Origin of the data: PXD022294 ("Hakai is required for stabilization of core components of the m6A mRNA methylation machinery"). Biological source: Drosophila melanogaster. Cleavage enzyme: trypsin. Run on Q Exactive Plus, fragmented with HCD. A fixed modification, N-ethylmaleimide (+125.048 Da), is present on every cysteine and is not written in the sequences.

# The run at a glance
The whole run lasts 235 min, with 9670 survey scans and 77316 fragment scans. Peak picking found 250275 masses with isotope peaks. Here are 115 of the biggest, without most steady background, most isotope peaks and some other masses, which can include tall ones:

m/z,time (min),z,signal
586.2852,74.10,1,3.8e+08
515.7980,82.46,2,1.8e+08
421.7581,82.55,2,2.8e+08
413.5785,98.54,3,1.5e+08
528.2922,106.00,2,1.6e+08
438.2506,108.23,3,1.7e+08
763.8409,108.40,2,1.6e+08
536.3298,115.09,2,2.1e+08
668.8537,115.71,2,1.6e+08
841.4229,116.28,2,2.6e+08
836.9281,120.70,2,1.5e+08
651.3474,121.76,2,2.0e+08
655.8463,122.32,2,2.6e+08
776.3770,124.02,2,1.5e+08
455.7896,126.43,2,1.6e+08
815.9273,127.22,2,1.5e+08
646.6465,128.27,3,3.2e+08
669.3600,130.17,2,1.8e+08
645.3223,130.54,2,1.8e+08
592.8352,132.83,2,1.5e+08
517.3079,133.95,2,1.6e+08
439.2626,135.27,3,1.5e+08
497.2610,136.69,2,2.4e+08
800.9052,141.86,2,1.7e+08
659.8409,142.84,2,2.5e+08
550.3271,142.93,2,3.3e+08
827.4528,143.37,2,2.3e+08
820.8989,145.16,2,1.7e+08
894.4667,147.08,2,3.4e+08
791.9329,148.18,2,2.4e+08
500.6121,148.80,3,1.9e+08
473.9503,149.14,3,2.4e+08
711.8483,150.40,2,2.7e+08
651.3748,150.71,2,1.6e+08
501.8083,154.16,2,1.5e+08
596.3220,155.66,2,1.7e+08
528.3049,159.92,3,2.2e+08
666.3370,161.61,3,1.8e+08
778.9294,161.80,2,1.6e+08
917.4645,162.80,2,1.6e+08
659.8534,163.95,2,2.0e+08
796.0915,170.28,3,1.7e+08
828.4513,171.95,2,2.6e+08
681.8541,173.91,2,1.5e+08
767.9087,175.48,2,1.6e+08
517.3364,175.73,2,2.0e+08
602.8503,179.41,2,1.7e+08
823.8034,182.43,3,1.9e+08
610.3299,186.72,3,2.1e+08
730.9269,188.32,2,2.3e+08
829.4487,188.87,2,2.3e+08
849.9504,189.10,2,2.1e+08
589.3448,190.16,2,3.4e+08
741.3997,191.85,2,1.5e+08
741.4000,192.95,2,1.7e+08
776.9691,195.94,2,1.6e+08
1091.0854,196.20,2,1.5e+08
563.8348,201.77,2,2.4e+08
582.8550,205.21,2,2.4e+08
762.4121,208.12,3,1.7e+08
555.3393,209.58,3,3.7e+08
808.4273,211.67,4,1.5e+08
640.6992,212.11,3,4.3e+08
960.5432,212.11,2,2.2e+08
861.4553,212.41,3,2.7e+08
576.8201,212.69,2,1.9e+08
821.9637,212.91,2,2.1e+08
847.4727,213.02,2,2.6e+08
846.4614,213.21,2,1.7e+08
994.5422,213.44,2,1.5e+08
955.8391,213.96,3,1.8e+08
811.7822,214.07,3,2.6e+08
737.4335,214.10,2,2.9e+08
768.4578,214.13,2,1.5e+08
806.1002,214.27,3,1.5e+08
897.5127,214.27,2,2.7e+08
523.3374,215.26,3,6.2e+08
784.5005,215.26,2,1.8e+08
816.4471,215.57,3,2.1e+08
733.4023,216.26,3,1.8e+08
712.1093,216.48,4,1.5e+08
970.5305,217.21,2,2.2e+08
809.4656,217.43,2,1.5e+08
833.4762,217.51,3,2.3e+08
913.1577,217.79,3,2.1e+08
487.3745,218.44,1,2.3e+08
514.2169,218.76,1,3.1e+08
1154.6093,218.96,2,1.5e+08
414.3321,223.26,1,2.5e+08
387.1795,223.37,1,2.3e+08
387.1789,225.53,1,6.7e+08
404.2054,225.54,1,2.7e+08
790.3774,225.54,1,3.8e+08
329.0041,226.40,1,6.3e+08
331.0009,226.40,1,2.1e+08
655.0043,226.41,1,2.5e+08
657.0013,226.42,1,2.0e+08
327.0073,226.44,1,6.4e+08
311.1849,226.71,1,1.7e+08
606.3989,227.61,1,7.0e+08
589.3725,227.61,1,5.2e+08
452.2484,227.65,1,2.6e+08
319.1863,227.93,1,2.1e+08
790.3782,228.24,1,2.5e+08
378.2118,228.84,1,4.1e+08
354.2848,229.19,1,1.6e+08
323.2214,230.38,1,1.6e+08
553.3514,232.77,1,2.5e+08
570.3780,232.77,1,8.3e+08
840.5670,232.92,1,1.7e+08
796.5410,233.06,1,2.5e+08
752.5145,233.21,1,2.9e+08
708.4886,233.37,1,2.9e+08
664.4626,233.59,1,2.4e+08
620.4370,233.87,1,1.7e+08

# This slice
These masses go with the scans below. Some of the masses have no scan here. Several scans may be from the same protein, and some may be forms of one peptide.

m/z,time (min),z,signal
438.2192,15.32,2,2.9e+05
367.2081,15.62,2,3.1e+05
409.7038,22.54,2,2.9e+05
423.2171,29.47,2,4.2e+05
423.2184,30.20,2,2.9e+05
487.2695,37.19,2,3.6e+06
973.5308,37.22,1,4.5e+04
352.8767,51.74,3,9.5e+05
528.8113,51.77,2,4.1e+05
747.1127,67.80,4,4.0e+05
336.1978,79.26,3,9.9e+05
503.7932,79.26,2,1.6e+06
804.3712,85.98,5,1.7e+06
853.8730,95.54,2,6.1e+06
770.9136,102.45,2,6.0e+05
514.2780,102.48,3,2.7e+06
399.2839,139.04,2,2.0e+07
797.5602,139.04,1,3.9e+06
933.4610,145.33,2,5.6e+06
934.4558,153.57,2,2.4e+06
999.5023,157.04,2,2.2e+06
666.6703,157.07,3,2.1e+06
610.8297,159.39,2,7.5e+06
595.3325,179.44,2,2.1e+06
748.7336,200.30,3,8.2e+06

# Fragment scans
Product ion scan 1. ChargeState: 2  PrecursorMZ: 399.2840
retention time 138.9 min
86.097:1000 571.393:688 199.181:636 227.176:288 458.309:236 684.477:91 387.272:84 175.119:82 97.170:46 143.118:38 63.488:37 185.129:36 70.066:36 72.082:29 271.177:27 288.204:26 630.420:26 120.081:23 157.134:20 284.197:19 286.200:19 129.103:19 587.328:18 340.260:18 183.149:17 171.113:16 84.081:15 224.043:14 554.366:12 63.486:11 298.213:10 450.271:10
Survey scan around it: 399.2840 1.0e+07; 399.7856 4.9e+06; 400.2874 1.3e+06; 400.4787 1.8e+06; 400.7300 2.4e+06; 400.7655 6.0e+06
Best hit: LLLAVIR
Confidence: probable, 90%
From: Protein DOP1 homolog (CG15099, A1ZBE8)
Identified fragments: 86.097 [L/I immonium], 571.393 [y5], 199.181 [a2], 227.176 [b2], 458.309 [y4], 684.477 [y6], 387.272 [y3], 175.119 [y1], 143.118 [internal-AV-CO], 185.129 [internal-LA], 72.082 [V immonium], 271.177 [y2-NH3], 288.204 [y2], 157.134 [internal-LA-CO], 284.197 [internal-LAV], 286.200 [y5++], 340.260 [b3], 171.113 [internal-AV], 554.366 [y5-NH3], 298.213 [internal-LLA]

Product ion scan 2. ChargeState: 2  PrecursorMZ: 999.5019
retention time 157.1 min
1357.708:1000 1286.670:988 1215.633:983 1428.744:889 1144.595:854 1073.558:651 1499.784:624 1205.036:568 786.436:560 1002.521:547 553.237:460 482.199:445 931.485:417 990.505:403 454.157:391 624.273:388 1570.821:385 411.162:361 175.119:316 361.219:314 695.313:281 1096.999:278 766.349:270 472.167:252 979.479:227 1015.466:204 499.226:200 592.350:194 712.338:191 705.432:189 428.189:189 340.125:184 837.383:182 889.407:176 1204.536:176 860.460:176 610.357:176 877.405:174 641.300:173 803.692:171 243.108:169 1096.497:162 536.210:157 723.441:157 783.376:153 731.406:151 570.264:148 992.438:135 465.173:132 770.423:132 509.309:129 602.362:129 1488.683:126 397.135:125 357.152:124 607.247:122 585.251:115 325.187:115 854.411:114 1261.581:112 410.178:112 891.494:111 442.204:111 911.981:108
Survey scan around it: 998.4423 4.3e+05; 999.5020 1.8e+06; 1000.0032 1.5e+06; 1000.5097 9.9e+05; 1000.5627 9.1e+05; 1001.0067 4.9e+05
Best hit: QNNAAAAAAAAAAAEEQISVR
Confidence: secure, 99%
From: Protein DOP1 homolog (CG15099, A1ZBE8)
Identified fragments: 1357.708 [y14], 1286.670 [y13], 1215.633 [y12], 1428.744 [y15], 1144.595 [y11], 1073.558 [y10], 1499.784 [y16], 1002.521 [y9], 553.237 [b6-NH3], 482.199 [b5-NH3], 931.485 [y8], 990.505 [p-H2O++], 624.273 [b7-NH3], 1570.821 [y17], 411.162 [b4-NH3], 175.119 [y1], 361.219 [y3], 695.313 [b8-NH3], 766.349 [b9-NH3], 499.226 [b5], 712.338 [b8], 428.189 [b4], 340.125 [b3-NH3], 837.383 [b10-NH3], 641.300 [b7], 243.108 [b2], 783.376 [b9], 731.406 [y6], 570.264 [b6], 602.362 [y5], 357.152 [b3], 854.411 [b10], 410.178 [b4-H2O]

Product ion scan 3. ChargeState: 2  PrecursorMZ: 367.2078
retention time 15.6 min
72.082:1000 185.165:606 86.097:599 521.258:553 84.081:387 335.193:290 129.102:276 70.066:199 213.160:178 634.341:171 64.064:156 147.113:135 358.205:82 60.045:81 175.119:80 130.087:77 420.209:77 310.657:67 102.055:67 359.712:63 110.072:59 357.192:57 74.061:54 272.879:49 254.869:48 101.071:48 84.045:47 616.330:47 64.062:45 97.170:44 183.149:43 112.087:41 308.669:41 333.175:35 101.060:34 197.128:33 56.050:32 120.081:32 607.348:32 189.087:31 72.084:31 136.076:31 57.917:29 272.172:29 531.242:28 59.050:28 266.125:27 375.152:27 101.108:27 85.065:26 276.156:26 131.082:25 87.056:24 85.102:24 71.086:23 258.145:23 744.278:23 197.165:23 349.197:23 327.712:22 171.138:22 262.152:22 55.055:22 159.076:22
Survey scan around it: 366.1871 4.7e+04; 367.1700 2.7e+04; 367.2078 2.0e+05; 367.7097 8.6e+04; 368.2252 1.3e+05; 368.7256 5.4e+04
Best hit: VLTSGEK
Confidence: secure, 99%
From: Protein DOP1 homolog (CG15099, A1ZBE8)
Identified fragments: 72.082 [V immonium], 185.165 [a2], 86.097 [L/I immonium], 521.258 [y5], 84.081 [K-NH3 immonium], 129.102 [y1-H2O], 213.160 [b2], 634.341 [y6], 147.113 [y1], 358.205 [p-H2O++], 60.045 [S immonium], 130.087 [y1-NH3], 420.209 [y4], 102.055 [E immonium], 74.061 [T immonium], 84.045 [E-H2O immonium], 616.330 [y6-H2O], 308.669 [y6-H2O++], 333.175 [y3], 189.087 [internal-TS], 375.152 [internal-TSGE], 101.108 [K immonium], 276.156 [y2], 258.145 [y2-H2O]

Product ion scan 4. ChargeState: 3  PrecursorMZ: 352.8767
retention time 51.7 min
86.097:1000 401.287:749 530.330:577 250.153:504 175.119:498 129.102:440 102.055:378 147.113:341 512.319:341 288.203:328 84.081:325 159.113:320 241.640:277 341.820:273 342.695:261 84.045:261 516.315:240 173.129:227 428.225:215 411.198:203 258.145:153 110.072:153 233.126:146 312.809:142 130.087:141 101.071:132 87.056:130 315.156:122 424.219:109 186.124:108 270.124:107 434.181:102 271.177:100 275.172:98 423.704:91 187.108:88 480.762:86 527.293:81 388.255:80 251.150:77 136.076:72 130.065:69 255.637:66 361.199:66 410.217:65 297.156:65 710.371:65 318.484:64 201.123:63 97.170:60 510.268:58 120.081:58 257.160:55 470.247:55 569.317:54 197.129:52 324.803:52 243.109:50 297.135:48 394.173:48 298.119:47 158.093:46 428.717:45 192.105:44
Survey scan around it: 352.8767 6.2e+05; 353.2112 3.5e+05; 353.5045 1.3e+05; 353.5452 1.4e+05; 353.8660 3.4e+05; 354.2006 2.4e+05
Best hit: GKQNVEILR
Confidence: secure, 98%
From: Protein DOP1 homolog (CG15099, A1ZBE8)
Identified fragments: 86.097 [L/I immonium], 401.287 [y3], 530.330 [y4], 175.119 [y1], 102.055 [E immonium], 512.319 [y4-H2O], 288.203 [y2], 84.081 [K-NH3 immonium], 84.045 [E-H2O immonium], 428.225 [b4], 411.198 [b4-NH3], 101.071 [Q immonium], 87.056 [N immonium], 186.124 [b2], 271.177 [y2-NH3], 527.293 [b5], 255.637 [b5-NH3++], 410.217 [b4-H2O], 297.156 [b3-NH3], 510.268 [b5-NH3], 158.093 [y1-NH3]

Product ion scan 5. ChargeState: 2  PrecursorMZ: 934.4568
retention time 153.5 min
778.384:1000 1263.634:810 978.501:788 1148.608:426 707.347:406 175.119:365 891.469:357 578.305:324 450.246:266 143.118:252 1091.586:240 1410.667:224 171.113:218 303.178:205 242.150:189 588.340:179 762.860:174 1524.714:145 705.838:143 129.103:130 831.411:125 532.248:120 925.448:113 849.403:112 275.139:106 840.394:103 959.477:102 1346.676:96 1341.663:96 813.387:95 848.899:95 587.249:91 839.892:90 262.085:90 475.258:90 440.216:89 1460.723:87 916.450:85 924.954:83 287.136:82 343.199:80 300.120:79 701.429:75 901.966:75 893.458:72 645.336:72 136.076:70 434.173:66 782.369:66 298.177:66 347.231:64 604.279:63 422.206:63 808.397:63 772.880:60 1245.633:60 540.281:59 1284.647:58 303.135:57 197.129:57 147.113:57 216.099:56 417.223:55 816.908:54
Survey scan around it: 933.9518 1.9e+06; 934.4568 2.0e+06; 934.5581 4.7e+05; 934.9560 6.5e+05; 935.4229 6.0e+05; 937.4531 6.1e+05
Best hit: GIATNM(+15.99)N(+0.98)GLSIAEQFQR picked at isotope +1
Confidence: probable, 90%
From: Protein DOP1 homolog (CG15099, A1ZBE8)
Identified fragments: 778.384 [y6], 1263.634 [y11], 978.501 [y8], 1148.608 [y10], 707.347 [y5], 175.119 [y1], 891.469 [y7], 578.305 [y4], 450.246 [y3], 143.118 [a2], 1091.586 [y9], 1410.667 [y12], 171.113 [b2], 303.178 [y2], 242.150 [b3], 762.860 [y13++], 1524.714 [y13], 705.838 [y12++], 925.448 [p-NH3++], 849.403 [y15++ 13C], 840.394 [y15-NH3++], 1346.676 [y12-CH4SO], 813.387 [y14++], 848.899 [y15++], 587.249 [b6-NH3], 839.892 [y15-H2O++], 262.085 [internal-NM(+15.99)], 440.216 [b5-NH3], 1460.723 [y13-CH4SO], 924.954 [p-H2O++], 287.136 [internal-ATN], 343.199 [b4], 434.173 [internal-ATNM(+15.99)], 604.279 [b6], 1245.633 [y11-H2O], 540.281 [b6-CH4SO], 216.099 [internal-TN], 816.908 [y15-CH4SO++]

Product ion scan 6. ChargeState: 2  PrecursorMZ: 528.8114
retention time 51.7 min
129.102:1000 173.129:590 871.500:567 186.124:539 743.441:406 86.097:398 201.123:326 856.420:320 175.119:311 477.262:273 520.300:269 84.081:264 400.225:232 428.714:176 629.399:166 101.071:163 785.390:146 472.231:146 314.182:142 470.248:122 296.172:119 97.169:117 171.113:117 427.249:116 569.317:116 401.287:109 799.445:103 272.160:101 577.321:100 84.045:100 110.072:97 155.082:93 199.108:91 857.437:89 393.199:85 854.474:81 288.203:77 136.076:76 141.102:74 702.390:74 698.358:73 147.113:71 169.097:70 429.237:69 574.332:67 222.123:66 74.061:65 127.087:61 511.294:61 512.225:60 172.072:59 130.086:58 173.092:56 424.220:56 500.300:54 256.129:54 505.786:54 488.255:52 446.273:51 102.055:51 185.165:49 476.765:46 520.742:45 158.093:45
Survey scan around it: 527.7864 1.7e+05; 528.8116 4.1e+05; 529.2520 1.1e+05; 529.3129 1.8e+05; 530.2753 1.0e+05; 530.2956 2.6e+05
The same neutral mass as scan 4, at another charge and at about the same time. Shared peaks include scan 4's b2, y1, y2 and y3.
Best hit: GKQNVEILR
Confidence: secure, 99%
From: Protein DOP1 homolog (CG15099, A1ZBE8)
Identified fragments: 871.500 [y7], 186.124 [b2], 743.441 [y6], 86.097 [L/I immonium], 175.119 [y1], 520.300 [p-NH3++], 84.081 [K-NH3 immonium], 629.399 [y5], 101.071 [Q immonium], 314.182 [b3], 296.172 [b3-H2O], 427.249 [y7-H2O++], 401.287 [y3], 84.045 [E-H2O immonium], 854.474 [y7-NH3], 288.203 [y2], 169.097 [b2-NH3], 500.300 [y8++], 102.055 [E immonium], 158.093 [y1-NH3]
Another precursor seems to contribute: TPGPGAQSALR, 2+, precursor 527.79. Ions: 199.108 [b2], 256.129 [b3], 446.273 [y4], 574.332 [y5], 702.390 [y7], 799.445 [y8]

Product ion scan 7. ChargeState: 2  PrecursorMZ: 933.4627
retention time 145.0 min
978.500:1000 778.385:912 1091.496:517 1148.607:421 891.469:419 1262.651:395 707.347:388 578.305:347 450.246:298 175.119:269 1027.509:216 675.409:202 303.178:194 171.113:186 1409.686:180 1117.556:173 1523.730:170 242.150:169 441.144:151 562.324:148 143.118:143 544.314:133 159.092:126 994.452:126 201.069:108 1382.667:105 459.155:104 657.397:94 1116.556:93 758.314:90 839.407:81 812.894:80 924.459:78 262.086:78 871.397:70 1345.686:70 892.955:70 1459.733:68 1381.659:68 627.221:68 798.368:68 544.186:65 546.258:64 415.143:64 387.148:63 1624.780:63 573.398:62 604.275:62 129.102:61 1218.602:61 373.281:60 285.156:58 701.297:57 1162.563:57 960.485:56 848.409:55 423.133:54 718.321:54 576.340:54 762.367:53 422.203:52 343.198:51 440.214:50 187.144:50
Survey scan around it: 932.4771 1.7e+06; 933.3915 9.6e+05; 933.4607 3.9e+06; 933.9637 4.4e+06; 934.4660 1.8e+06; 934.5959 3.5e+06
Best hit: GIATNM(+15.99)NGLSIAEQFQR
Confidence: secure, 99%
From: Protein DOP1 homolog (CG15099, A1ZBE8)
Identified fragments: 978.500 [y8], 778.385 [y6], 1148.607 [y10], 891.469 [y7], 1262.651 [y11], 707.347 [y5], 578.305 [y4], 450.246 [y3], 175.119 [y1], 303.178 [y2], 171.113 [b2], 1409.686 [y12], 1523.730 [y13], 242.150 [b3], 143.118 [a2], 758.314 [b8-NH3], 839.407 [y15-H2O++], 812.894 [y14++], 924.459 [p-H2O++], 262.086 [internal-NM(+15.99)], 871.397 [b9-NH3], 1345.686 [y12-CH4SO], 1459.733 [y13-CH4SO], 1624.780 [y14], 604.275 [b6], 285.156 [internal-NGL], 701.297 [b7-NH3], 960.485 [y8-H2O], 848.409 [y15++], 718.321 [b7], 762.367 [y13++], 343.198 [b4], 440.214 [b5-NH3]

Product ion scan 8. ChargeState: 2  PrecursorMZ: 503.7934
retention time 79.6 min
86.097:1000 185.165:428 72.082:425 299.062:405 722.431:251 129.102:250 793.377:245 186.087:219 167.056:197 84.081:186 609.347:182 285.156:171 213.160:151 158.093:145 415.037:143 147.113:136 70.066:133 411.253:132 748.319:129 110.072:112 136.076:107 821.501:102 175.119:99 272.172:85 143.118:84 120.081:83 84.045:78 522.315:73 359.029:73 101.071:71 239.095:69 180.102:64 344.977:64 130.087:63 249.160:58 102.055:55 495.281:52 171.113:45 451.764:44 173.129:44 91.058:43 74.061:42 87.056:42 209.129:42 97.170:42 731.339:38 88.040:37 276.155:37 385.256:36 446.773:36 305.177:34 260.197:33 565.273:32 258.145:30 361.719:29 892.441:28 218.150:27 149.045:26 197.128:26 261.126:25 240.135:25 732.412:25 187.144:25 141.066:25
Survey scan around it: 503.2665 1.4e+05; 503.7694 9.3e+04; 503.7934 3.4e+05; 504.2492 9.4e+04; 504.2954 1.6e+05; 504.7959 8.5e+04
Best hit: NAVLSHLPR
Confidence: secure, 99%
From: Protein DOP1 homolog (CG15099, A1ZBE8)
Identified fragments: 86.097 [L/I immonium], 185.165 [internal-VL-CO], 72.082 [V immonium], 722.431 [y6], 186.087 [b2], 609.347 [y5], 285.156 [b3], 213.160 [internal-VL], 158.093 [a2], 70.066 [P immonium], 411.253 [y7++], 110.072 [H immonium], 821.501 [y7], 175.119 [y1], 272.172 [y2], 143.118 [internal-AV-CO], 522.315 [y4], 495.281 [p-NH3++], 171.113 [internal-AV], 87.056 [a1], 385.256 [y3], 446.773 [y8++], 305.177 [y5++], 361.719 [y6++]

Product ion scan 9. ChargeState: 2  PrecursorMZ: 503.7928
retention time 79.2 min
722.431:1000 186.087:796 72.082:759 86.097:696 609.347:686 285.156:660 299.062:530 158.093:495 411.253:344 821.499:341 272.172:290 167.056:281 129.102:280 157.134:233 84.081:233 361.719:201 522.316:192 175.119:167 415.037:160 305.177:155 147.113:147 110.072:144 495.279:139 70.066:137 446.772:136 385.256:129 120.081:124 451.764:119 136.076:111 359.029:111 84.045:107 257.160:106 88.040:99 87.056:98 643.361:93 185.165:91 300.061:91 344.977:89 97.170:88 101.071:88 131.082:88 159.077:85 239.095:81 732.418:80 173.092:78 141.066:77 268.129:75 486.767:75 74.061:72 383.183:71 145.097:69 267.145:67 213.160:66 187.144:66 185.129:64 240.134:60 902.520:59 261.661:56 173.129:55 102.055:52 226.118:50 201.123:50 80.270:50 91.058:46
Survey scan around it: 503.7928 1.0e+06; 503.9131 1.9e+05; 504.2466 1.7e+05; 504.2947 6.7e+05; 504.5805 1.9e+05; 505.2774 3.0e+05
The same precursor as scan 8 and at about the same time. Recurring here: scan 8's y4, y5, y5++, y6, y6++, y7, y7++ and y8++.
Best hit: NAVLSHLPR
Confidence: secure, 99%
From: Protein DOP1 homolog (CG15099, A1ZBE8)
Identified fragments: 722.431 [y6], 186.087 [b2], 72.082 [V immonium], 86.097 [L/I immonium], 609.347 [y5], 285.156 [b3], 158.093 [a2], 411.253 [y7++], 821.499 [y7], 272.172 [y2], 361.719 [y6++], 522.316 [y4], 175.119 [y1], 305.177 [y5++], 110.072 [H immonium], 495.279 [p-NH3++], 70.066 [P immonium], 446.772 [y8++], 385.256 [y3], 257.160 [a3], 87.056 [a1], 185.165 [internal-VL-CO], 268.129 [b3-NH3], 267.145 [b3-H2O], 213.160 [internal-VL], 261.661 [y4++], 173.129 [internal-LS-CO], 201.123 [internal-LS]

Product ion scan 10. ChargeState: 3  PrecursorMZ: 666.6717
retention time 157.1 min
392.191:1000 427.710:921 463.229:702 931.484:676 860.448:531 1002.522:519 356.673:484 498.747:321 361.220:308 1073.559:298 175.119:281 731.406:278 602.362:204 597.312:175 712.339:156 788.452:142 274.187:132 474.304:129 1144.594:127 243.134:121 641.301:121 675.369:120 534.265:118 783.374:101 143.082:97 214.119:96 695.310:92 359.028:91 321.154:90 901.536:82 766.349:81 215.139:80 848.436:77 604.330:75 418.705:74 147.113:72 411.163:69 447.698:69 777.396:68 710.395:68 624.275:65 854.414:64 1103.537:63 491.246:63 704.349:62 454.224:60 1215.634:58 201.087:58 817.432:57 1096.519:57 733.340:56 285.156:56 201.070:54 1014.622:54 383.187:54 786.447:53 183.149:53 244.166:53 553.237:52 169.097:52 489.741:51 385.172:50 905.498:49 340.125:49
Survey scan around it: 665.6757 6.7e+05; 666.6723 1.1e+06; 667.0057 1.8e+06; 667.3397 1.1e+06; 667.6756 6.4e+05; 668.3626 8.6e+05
The same neutral mass as scan 2, at another charge and at about the same time. The peaks in common include that scan's y3, y5, y6, y8, y9, y10, y11 and y12.
Best hit: QNNAAAAAAAAAAAEEQISVR
Confidence: secure, 99%
From: Protein DOP1 homolog (CG15099, A1ZBE8)
Identified fragments: 931.484 [y8], 860.448 [y7], 1002.522 [y9], 361.220 [y3], 1073.559 [y10], 175.119 [y1], 731.406 [y6], 602.362 [y5], 712.339 [b8], 274.187 [y2], 474.304 [y4], 1144.594 [y11], 641.301 [b7], 783.374 [b9], 143.082 [internal-AA], 214.119 [internal-AAA], 695.310 [b8-NH3], 766.349 [b9-NH3], 411.163 [b4-NH3], 777.396 [y17-NH3++], 624.275 [b7-NH3], 854.414 [b10], 1215.634 [y12], 201.087 [internal-AE], 285.156 [internal-AAAA], 553.237 [b6-NH3], 340.125 [b3-NH3]

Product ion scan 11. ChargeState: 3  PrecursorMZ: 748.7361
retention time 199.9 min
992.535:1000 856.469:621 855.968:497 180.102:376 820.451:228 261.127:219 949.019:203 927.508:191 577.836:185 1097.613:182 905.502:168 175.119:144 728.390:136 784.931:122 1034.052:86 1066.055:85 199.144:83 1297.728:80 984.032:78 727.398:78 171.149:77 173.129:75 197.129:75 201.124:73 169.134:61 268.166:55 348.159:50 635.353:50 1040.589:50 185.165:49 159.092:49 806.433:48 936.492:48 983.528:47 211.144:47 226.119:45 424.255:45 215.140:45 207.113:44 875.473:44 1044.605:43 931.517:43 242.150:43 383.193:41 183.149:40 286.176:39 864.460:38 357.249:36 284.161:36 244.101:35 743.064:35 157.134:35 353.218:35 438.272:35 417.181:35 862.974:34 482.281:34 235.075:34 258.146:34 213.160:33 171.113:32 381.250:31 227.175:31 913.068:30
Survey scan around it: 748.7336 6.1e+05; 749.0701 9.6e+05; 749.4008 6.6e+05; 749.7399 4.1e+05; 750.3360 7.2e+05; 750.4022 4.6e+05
Best hit: IM(+15.99)SSVAAIWDSELGQLRPVR
Confidence: probable, 90%
From: Protein DOP1 homolog (CG15099, A1ZBE8)
Identified fragments: 992.535 [y18++], 856.469 [y15++ 13C], 855.968 [y15++], 820.451 [y14++], 261.127 [b2], 949.019 [y17++], 577.836 [y10++], 905.502 [y16++], 175.119 [y1], 728.390 [y12++], 784.931 [y13++], 1034.052 [y19-CH4SO++], 1066.055 [y19++], 984.032 [y18-H2O++ 13C], 727.398 [p-CH4SO+++], 197.129 [b2-CH4SO], 348.159 [b3], 635.353 [y11++], 159.092 [W immonium], 983.528 [y18-H2O++], 242.150 [internal-QL], 284.161 [b3-CH4SO], 743.064 [p-NH3+++], 417.181 [b4-H2O], 235.075 [internal-M(+15.99)S], 258.146 [internal-SVA], 171.113 [internal-VA]

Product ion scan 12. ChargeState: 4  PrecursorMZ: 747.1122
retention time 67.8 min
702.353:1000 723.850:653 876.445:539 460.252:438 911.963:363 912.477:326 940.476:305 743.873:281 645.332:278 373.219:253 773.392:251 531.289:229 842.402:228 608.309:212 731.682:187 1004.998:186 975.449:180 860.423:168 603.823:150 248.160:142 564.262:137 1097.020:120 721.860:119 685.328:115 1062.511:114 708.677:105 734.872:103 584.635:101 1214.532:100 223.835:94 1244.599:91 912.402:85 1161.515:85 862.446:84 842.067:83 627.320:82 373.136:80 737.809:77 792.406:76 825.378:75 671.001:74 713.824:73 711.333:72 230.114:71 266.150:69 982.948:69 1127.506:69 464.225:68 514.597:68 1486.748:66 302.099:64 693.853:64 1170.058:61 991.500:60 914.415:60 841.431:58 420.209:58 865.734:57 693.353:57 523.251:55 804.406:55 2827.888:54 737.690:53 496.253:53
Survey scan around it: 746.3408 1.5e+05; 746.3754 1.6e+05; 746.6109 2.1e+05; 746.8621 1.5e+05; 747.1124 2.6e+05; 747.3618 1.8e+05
Best hit: LEHEVHQLRQDTPPAAGEDSAGNASPTR picked at isotope +2
Confidence: secure, 99%
From: Protein DOP1 homolog (CG15099, A1ZBE8)
Identified fragments: 702.353 [y7], 876.445 [b15++], 460.252 [y4], 911.963 [b16++], 940.476 [b17++], 743.873 [b12++], 645.332 [y6], 373.219 [y3], 773.392 [y8], 531.289 [y5], 842.402 [b24+++ 13C], 608.309 [b5], 1004.998 [b18++], 975.449 [y10], 860.423 [y9], 1097.020 [b20-H2O++], 685.328 [y7-NH3], 1062.511 [b19++], 708.677 [b19+++], 734.872 [b12-H2O++], 584.635 [b15+++], 1214.532 [y13-H2O], 1161.515 [y12], 842.067 [b24+++], 627.320 [b17+++], 373.136 [internal-AGED], 792.406 [b13++], 266.150 [y5++], 1486.748 [b12], 302.099 [internal-GED], 693.853 [b11++ 13C], 1170.058 [b22++], 693.353 [b11++], 523.251 [internal-PPAAGE], 737.690 [b20+++], 496.253 [b12+++]

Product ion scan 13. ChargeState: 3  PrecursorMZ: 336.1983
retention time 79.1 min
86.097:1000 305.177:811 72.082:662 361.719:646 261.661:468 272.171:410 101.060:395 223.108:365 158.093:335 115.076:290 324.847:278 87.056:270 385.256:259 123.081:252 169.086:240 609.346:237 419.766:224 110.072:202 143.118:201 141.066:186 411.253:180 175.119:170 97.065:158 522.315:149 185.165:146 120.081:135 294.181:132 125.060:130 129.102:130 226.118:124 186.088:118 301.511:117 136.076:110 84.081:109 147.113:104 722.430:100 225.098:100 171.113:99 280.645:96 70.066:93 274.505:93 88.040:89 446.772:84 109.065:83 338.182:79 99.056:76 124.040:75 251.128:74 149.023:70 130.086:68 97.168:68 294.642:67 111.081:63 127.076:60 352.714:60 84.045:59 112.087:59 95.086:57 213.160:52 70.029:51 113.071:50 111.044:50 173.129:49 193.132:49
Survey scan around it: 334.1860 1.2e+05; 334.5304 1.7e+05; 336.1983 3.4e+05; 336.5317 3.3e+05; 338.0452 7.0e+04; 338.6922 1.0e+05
Same neutral mass as scan 8, at another charge and at about the same time. The peaks in common include that scan's y3, y4, y5, y5++, y6, y6++, y7++ and y8++.
Best hit: NAVLSHLPR
Confidence: secure, 99%
From: Protein DOP1 homolog (CG15099, A1ZBE8)
Identified fragments: 86.097 [L/I immonium], 305.177 [y5++], 72.082 [V immonium], 361.719 [y6++], 261.661 [y4++], 272.171 [y2], 158.093 [a2], 87.056 [a1], 385.256 [y3], 609.346 [y5], 110.072 [H immonium], 143.118 [internal-AV-CO], 411.253 [y7++], 175.119 [y1], 522.315 [y4], 185.165 [internal-VL-CO], 186.088 [b2], 722.430 [y6], 225.098 [internal-SH], 171.113 [internal-AV], 70.066 [P immonium], 274.505 [y7+++], 446.772 [y8++], 338.182 [internal-LSH], 352.714 [y6-H2O++], 112.087 [R-NH3 immonium], 213.160 [internal-VL], 193.132 [y3++]

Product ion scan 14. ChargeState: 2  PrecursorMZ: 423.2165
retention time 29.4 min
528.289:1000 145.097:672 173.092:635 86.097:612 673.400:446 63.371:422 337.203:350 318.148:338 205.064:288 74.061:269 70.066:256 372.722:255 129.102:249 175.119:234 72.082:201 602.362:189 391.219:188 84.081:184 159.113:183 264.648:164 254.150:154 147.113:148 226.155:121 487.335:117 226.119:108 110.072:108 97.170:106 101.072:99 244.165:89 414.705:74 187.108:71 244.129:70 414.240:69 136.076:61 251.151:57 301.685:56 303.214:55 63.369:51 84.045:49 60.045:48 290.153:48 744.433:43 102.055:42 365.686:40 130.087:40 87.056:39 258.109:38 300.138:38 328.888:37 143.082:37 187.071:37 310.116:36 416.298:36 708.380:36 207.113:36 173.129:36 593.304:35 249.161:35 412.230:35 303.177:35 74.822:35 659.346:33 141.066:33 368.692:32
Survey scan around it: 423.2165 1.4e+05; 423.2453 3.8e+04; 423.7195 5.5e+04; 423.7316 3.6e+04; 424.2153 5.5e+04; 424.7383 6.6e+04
Best hit: M(+15.99)GLPQQR
Confidence: probable, 85%
From: Protein DOP1 homolog (CG15099, A1ZBE8)
Identified fragments: 528.289 [y4], 86.097 [L/I immonium], 318.148 [b3], 205.064 [b2], 70.066 [P immonium], 175.119 [y1], 391.219 [p-CH4SO++], 264.648 [y4++], 254.150 [b3-CH4SO], 101.072 [Q immonium], 414.705 [p-NH3++], 84.045 [Q-NH3 immonium], 290.153 [a3], 300.138 [b3-H2O], 303.177 [y2], 141.066 [b2-CH4SO]

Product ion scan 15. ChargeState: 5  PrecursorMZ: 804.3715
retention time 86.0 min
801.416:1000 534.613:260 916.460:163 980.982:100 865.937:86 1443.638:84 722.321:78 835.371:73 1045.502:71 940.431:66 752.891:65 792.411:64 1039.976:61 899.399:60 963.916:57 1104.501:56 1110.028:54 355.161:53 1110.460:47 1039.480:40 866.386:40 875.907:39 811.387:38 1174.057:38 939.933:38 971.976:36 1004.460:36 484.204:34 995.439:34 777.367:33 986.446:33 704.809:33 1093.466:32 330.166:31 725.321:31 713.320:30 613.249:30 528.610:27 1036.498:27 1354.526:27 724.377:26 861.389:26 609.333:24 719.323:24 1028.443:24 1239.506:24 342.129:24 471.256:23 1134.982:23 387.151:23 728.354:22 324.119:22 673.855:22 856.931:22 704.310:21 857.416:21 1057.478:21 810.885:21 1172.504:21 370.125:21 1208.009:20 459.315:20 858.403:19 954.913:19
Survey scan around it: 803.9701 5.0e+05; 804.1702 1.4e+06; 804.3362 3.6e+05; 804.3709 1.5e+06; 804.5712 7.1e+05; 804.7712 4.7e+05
Best hit: TSTDSNISGSHVEQPEQEEETEPGTESTINVEDKRR picked at isotope +2
Confidence: probable, 90%
From: Protein DOP1 homolog (CG15099, A1ZBE8)
Identified fragments: 801.416 [y14++], 534.613 [y14+++], 916.460 [y16++], 980.982 [y17++], 865.937 [y15++], 1443.638 [b14], 722.321 [b14++], 835.371 [b16++], 1045.502 [y18++], 752.891 [y13++], 792.411 [y14-H2O++], 899.399 [b17++], 963.916 [b18++], 1110.028 [y19++], 355.161 [internal-EQP], 1174.057 [y20++], 971.976 [y17-H2O++], 484.204 [internal-EQPE], 713.320 [b14-H2O++], 613.249 [internal-PEQEE], 1036.498 [y18-H2O++], 724.377 [y12++], 609.333 [y10++], 719.323 [b7], 1028.443 [b19++], 1134.982 [b21-NH3++], 387.151 [b4-H2O], 673.855 [y11++], 856.931 [y15-H2O++], 1208.009 [b22++], 459.315 [y3], 858.403 [y22+++], 954.913 [b18-H2O++]

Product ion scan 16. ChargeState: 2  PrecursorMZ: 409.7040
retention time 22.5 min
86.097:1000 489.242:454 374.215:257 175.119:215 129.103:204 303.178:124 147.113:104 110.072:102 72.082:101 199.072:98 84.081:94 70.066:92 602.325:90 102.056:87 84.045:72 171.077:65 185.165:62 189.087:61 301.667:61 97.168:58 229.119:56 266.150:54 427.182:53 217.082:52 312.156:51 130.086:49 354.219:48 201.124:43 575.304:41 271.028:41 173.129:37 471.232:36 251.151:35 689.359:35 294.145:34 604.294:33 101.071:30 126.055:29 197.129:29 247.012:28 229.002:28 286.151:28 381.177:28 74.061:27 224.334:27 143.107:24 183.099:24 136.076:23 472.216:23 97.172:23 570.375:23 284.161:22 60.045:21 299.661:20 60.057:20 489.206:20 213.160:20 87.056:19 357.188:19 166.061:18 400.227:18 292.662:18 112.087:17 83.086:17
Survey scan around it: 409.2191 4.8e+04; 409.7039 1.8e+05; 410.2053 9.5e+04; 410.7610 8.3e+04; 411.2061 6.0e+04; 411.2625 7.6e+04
Best hit: ESLDAQR
Confidence: secure, 99%
From: Protein DOP1 homolog (CG15099, A1ZBE8)
Identified fragments: 86.097 [L/I immonium], 489.242 [y4], 374.215 [y3], 175.119 [y1], 303.178 [y2], 199.072 [b2-H2O], 602.325 [y5], 102.056 [a1], 84.045 [E-H2O immonium], 189.087 [a2], 301.667 [y5++], 229.119 [internal-LD], 427.182 [b4-H2O], 217.082 [b2], 312.156 [b3-H2O], 201.124 [internal-SL], 173.129 [internal-SL-CO], 471.232 [y4-H2O], 689.359 [y6], 101.071 [Q immonium], 286.151 [y2-NH3], 472.216 [y4-NH3], 60.045 [S immonium], 357.188 [y3-NH3], 292.662 [y5-H2O++], 112.087 [R-NH3 immonium]

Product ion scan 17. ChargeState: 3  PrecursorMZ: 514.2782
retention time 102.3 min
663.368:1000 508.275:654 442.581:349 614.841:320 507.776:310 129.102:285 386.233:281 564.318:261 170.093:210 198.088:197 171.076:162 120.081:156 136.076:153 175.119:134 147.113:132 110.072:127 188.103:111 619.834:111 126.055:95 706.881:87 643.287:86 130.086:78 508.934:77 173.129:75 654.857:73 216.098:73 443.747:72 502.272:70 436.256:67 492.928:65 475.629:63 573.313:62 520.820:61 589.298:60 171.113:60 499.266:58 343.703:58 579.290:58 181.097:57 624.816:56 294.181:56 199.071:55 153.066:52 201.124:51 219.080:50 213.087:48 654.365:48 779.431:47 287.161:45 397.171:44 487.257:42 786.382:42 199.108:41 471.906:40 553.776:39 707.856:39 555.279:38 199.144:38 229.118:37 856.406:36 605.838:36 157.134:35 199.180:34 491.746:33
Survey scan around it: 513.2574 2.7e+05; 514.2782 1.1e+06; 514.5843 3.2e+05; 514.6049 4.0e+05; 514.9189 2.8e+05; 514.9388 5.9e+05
Best hit: QSPTLQDIVNNRR
Confidence: secure, 99%
From: Protein DOP1 homolog (CG15099, A1ZBE8)
Identified fragments: 663.368 [y11++], 508.275 [p-H2O+++], 442.581 [y11+++], 614.841 [y10++], 507.776 [y8++], 386.233 [y6++], 564.318 [y9++], 198.088 [b2-H2O], 175.119 [y1], 188.103 [a2], 706.881 [y12++], 654.857 [y11-NH3++], 216.098 [b2], 443.747 [y7++], 171.113 [internal-PT-CO], 499.266 [y8-NH3++], 181.097 [internal-PT-H2O], 199.071 [b2-NH3], 201.124 [internal-DI-CO], 654.365 [y11-H2O++], 397.171 [b4-NH3], 199.108 [internal-PT], 555.279 [internal-PTLQD], 229.118 [internal-DI], 605.838 [y10-H2O++]

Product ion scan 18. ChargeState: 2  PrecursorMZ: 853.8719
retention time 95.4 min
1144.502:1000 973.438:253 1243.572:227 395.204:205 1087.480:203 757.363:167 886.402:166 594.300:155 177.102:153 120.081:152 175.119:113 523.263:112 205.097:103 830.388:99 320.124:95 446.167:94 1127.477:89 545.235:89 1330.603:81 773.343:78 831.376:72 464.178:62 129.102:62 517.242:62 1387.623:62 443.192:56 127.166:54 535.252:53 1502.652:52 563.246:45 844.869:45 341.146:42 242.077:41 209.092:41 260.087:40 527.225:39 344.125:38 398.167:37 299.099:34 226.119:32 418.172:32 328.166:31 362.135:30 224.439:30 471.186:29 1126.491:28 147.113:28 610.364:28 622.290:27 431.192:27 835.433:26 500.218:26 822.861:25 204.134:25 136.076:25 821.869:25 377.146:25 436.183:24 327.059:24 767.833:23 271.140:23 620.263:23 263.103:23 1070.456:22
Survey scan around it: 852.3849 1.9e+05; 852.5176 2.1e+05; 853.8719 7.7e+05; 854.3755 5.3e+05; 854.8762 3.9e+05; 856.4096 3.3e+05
Best hit: GFDGSVGNSEYAQGYR
Confidence: secure, 99%
From: Protein DOP1 homolog (CG15099, A1ZBE8)
Identified fragments: 1144.502 [y10], 973.438 [y8], 1243.572 [y11], 395.204 [y3], 1087.480 [y9], 757.363 [y6], 886.402 [y7], 594.300 [y5], 177.102 [a2], 120.081 [F immonium], 175.119 [y1], 523.263 [y4], 205.097 [b2], 320.124 [b3], 446.167 [b5-H2O], 1127.477 [y10-NH3], 545.235 [b6-H2O], 1330.603 [y12], 464.178 [b5], 1387.623 [y13], 535.252 [a6], 1502.652 [y14], 563.246 [b6], 844.869 [p-H2O++], 242.077 [internal-DGS-H2O], 260.087 [internal-DGS], 1126.491 [y10-H2O], 622.290 [y11++], 136.076 [Y immonium], 377.146 [b4], 436.183 [a5], 271.140 [internal-VGN], 620.263 [b7], 263.103 [internal-FD], 1070.456 [y9-NH3]

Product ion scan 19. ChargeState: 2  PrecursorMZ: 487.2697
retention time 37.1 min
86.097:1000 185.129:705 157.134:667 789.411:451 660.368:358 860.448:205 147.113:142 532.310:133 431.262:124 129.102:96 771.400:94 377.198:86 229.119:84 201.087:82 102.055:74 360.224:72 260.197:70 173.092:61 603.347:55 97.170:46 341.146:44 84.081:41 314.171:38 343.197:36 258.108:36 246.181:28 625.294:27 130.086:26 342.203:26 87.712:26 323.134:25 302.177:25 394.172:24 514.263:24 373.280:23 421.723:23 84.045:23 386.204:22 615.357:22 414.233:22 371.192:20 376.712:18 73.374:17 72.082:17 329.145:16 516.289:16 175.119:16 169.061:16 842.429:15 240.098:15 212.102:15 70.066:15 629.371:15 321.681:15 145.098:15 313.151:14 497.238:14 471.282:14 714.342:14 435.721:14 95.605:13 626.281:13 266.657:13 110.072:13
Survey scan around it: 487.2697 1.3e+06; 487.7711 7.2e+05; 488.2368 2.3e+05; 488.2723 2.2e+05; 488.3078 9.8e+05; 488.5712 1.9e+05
Best hit: LAEGATANVK
Confidence: secure, 99%
From: Protein DOP1 homolog (CG15099, A1ZBE8)
Identified fragments: 86.097 [L/I immonium], 185.129 [b2], 157.134 [a2], 789.411 [y8], 660.368 [y7], 860.448 [y9], 147.113 [y1], 532.310 [y5], 431.262 [y4], 129.102 [y1-H2O], 771.400 [y8-H2O], 201.087 [internal-AE], 102.055 [E immonium], 360.224 [y3], 173.092 [internal-AT], 603.347 [y6], 84.081 [K-NH3 immonium], 314.171 [b3], 343.197 [y3-NH3], 258.108 [internal-AEG], 246.181 [y2], 130.086 [y1-NH3], 302.177 [y6++], 421.723 [y9-H2O++], 84.045 [E-H2O immonium], 386.204 [y8-H2O++], 414.233 [y4-NH3], 371.192 [b4], 72.082 [V immonium], 329.145 [internal-AEGA], 842.429 [y9-H2O], 240.098 [internal-AEG-H2O], 321.681 [y7-H2O++], 145.098 [internal-AT-CO], 266.657 [y5++]

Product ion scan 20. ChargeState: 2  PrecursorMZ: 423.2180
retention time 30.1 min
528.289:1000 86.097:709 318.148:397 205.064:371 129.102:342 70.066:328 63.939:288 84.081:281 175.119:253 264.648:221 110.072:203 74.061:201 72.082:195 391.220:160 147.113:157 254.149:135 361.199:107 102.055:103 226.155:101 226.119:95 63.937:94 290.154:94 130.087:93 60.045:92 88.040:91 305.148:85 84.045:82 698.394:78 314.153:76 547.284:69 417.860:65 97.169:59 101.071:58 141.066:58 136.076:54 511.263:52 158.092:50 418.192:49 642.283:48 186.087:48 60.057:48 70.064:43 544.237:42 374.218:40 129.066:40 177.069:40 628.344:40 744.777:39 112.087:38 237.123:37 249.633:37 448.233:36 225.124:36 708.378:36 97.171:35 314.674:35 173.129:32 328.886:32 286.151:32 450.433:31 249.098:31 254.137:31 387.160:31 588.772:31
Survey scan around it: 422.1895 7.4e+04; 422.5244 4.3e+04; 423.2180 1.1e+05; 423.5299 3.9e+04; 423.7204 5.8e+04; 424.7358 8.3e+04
The same precursor as scan 14. Shared peaks include that scan's b2, b3, y1, y4 and y4++.
Best hit: M(+15.99)GLPQQR
Confidence: probable, 90%
From: Protein DOP1 homolog (CG15099, A1ZBE8)
Identified fragments: 528.289 [y4], 86.097 [L/I immonium], 318.148 [b3], 205.064 [b2], 70.066 [P immonium], 175.119 [y1], 264.648 [y4++], 391.220 [p-CH4SO++], 254.149 [b3-CH4SO], 226.119 [internal-PQ], 290.154 [a3], 84.045 [Q-NH3 immonium], 698.394 [y6], 101.071 [Q immonium], 141.066 [b2-CH4SO], 511.263 [y4-NH3], 158.092 [y1-NH3], 177.069 [a2], 112.087 [R-NH3 immonium], 286.151 [y2-NH3]

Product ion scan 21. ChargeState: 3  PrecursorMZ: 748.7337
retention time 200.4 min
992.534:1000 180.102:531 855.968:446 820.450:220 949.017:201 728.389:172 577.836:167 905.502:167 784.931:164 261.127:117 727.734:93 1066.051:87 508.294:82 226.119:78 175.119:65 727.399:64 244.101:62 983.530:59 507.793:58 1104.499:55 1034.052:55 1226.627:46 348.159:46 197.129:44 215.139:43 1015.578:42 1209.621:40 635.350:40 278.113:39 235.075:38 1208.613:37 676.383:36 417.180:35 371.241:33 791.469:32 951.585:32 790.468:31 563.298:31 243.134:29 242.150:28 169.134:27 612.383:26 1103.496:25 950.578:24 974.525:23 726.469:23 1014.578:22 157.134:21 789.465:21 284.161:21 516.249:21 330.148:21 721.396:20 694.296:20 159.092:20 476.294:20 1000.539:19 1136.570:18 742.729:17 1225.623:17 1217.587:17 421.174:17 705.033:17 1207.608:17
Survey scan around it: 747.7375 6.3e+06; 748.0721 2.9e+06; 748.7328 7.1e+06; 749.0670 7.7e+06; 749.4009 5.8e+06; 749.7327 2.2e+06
The same precursor as scan 11 and at about the same time. Shared peaks include that scan's y12++, y13++, y14++, y15++, y16++, y17++, y18++ and y19++.
Best hit: IM(+15.99)SSVAAIWDSELGQLRPVR
Confidence: secure, 99%
From: Protein DOP1 homolog (CG15099, A1ZBE8)
Identified fragments: 992.534 [y18++], 855.968 [y15++], 820.450 [y14++], 949.017 [y17++], 728.389 [y12++], 577.836 [y10++], 905.502 [y16++], 784.931 [y13++], 261.127 [b2], 727.734 [p-CH4SO+++ 13C], 1066.051 [y19++], 175.119 [y1], 727.399 [p-CH4SO+++], 983.530 [y18-H2O++], 1034.052 [y19-CH4SO++], 348.159 [b3], 197.129 [b2-CH4SO], 215.139 [internal-EL-CO], 635.350 [y11++], 235.075 [internal-M(+15.99)S], 417.180 [b4-H2O], 371.241 [y3], 243.134 [internal-EL], 242.150 [internal-QL], 284.161 [b3-CH4SO], 516.249 [b5-H2O], 330.148 [b3-H2O], 159.092 [W immonium], 742.729 [p-H2O+++], 421.174 [internal-M(+15.99)SSV]

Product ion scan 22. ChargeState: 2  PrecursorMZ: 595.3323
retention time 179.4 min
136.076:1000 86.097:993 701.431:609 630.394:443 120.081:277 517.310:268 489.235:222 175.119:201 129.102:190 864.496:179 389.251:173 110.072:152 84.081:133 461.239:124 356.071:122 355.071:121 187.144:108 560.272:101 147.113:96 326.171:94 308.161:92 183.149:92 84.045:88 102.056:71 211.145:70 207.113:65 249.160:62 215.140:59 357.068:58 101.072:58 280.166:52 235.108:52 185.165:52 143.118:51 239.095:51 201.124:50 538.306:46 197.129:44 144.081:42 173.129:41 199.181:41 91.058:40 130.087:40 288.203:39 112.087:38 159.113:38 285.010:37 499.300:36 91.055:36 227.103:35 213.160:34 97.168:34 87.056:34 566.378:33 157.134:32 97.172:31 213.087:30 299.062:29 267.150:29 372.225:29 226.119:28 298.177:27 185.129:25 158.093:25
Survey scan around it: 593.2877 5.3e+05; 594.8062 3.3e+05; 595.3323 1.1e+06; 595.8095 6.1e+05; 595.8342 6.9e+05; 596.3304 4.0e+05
Best hit: (-17.03)-QTLYALQTLR
Confidence: secure, 99%
From: Protein DOP1 homolog (CG15099, A1ZBE8)
Identified fragments: 136.076 [Y immonium], 86.097 [L/I immonium], 701.431 [y6], 630.394 [y5], 517.310 [y4], 489.235 [b4], 175.119 [y1], 864.496 [y7], 389.251 [y3], 461.239 [a4], 187.144 [internal-TL-CO], 560.272 [b5], 326.171 [b3], 308.161 [b3-H2O], 84.045 [a1], 207.113 [internal-YA-CO], 215.140 [internal-TL], 101.072 [Q immonium], 235.108 [internal-YA], 197.129 [internal-TL-H2O], 288.203 [y2], 112.087 [R-NH3 immonium], 499.300 [y4-H2O], 157.134 [internal-AL-CO], 213.087 [b2], 372.225 [y3-NH3], 298.177 [a3], 185.129 [internal-AL], 158.093 [y1-NH3]

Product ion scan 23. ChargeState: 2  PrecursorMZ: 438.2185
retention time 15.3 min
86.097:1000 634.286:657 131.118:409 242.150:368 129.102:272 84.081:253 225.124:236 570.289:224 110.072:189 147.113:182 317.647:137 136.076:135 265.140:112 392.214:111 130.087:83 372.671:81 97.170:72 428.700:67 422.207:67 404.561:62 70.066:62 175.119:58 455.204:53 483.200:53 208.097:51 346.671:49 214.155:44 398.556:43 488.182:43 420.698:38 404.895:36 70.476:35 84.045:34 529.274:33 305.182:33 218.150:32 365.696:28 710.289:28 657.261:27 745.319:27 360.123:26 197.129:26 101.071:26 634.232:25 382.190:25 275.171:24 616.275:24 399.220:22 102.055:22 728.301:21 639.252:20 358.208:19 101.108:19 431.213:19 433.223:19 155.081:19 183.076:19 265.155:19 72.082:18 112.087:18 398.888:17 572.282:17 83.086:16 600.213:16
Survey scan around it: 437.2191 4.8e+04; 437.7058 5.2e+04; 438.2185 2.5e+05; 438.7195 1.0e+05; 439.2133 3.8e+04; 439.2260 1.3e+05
Best hit: LQPDM(+15.99)QK
Confidence: probable, 95%
From: Protein DOP1 homolog (CG15099, A1ZBE8)
Identified fragments: 86.097 [L/I immonium], 634.286 [y5], 242.150 [b2], 129.102 [y1-H2O], 84.081 [K-NH3 immonium], 225.124 [b2-NH3], 570.289 [y5-CH4SO], 147.113 [y1], 317.647 [y5++], 130.087 [y1-NH3], 372.671 [y6-H2O++], 422.207 [y3], 70.066 [P immonium], 214.155 [a2], 488.182 [internal-QPDM(+15.99)], 84.045 [Q-NH3 immonium], 745.319 [y6-NH3], 360.123 [internal-PDM(+15.99)], 101.071 [Q immonium], 275.171 [y2], 616.275 [y5-H2O], 358.208 [y3-CH4SO], 101.108 [K immonium]

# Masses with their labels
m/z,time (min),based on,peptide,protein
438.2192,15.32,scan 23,LQPDM(+15.99)QK,CG15099
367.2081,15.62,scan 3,VLTSGEK,CG15099
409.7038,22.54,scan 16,ESLDAQR,CG15099
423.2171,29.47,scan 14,M(+15.99)GLPQQR,CG15099
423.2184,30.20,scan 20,M(+15.99)GLPQQR,CG15099
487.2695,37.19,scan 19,LAEGATANVK,CG15099
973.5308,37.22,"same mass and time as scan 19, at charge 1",LAEGATANVK,CG15099
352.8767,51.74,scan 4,GKQNVEILR,CG15099
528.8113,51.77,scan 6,GKQNVEILR,CG15099
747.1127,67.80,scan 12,LEHEVHQLRQDTPPAAGEDSAGNASPTR picked at isotope +2,CG15099
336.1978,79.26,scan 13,NAVLSHLPR,CG15099
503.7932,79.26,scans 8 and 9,NAVLSHLPR,CG15099
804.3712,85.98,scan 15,TSTDSNISGSHVEQPEQEEETEPGTESTINVEDKRR picked at isotope +2,CG15099
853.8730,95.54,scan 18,GFDGSVGNSEYAQGYR,CG15099
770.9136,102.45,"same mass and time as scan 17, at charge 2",QSPTLQDIVNNRR,CG15099
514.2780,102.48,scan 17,QSPTLQDIVNNRR,CG15099
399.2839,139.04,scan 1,LLLAVIR,CG15099
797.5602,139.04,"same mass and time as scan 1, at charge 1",LLLAVIR,CG15099
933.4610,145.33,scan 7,GIATNM(+15.99)NGLSIAEQFQR,CG15099
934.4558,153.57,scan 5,GIATNM(+15.99)N(+0.98)GLSIAEQFQR picked at isotope +1,CG15099
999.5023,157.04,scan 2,QNNAAAAAAAAAAAEEQISVR,CG15099
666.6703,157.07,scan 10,QNNAAAAAAAAAAAEEQISVR,CG15099
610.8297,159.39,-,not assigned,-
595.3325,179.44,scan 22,(-17.03)-QTLYALQTLR,CG15099
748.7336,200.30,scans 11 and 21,IM(+15.99)SSVAAIWDSELGQLRPVR,CG15099

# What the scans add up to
- Scans 1, 2, 3, 4, 5, 6, 7, 8, 9, 10, 11, 12, 13, 14, 15, 16, 17, 18, 19, 20, 21, 22 and 23: 16 peptides of Protein DOP1 homolog (CG15099, A1ZBE8). These scans cover residues 1398-1404, 1413-1448, 1457-1463, 1468-1497, 1528-1537, 1576-1591, 1614-1633, 1726-1770, 1840-1846, 1931-1959 and 1989-2005 of its 2599 residues.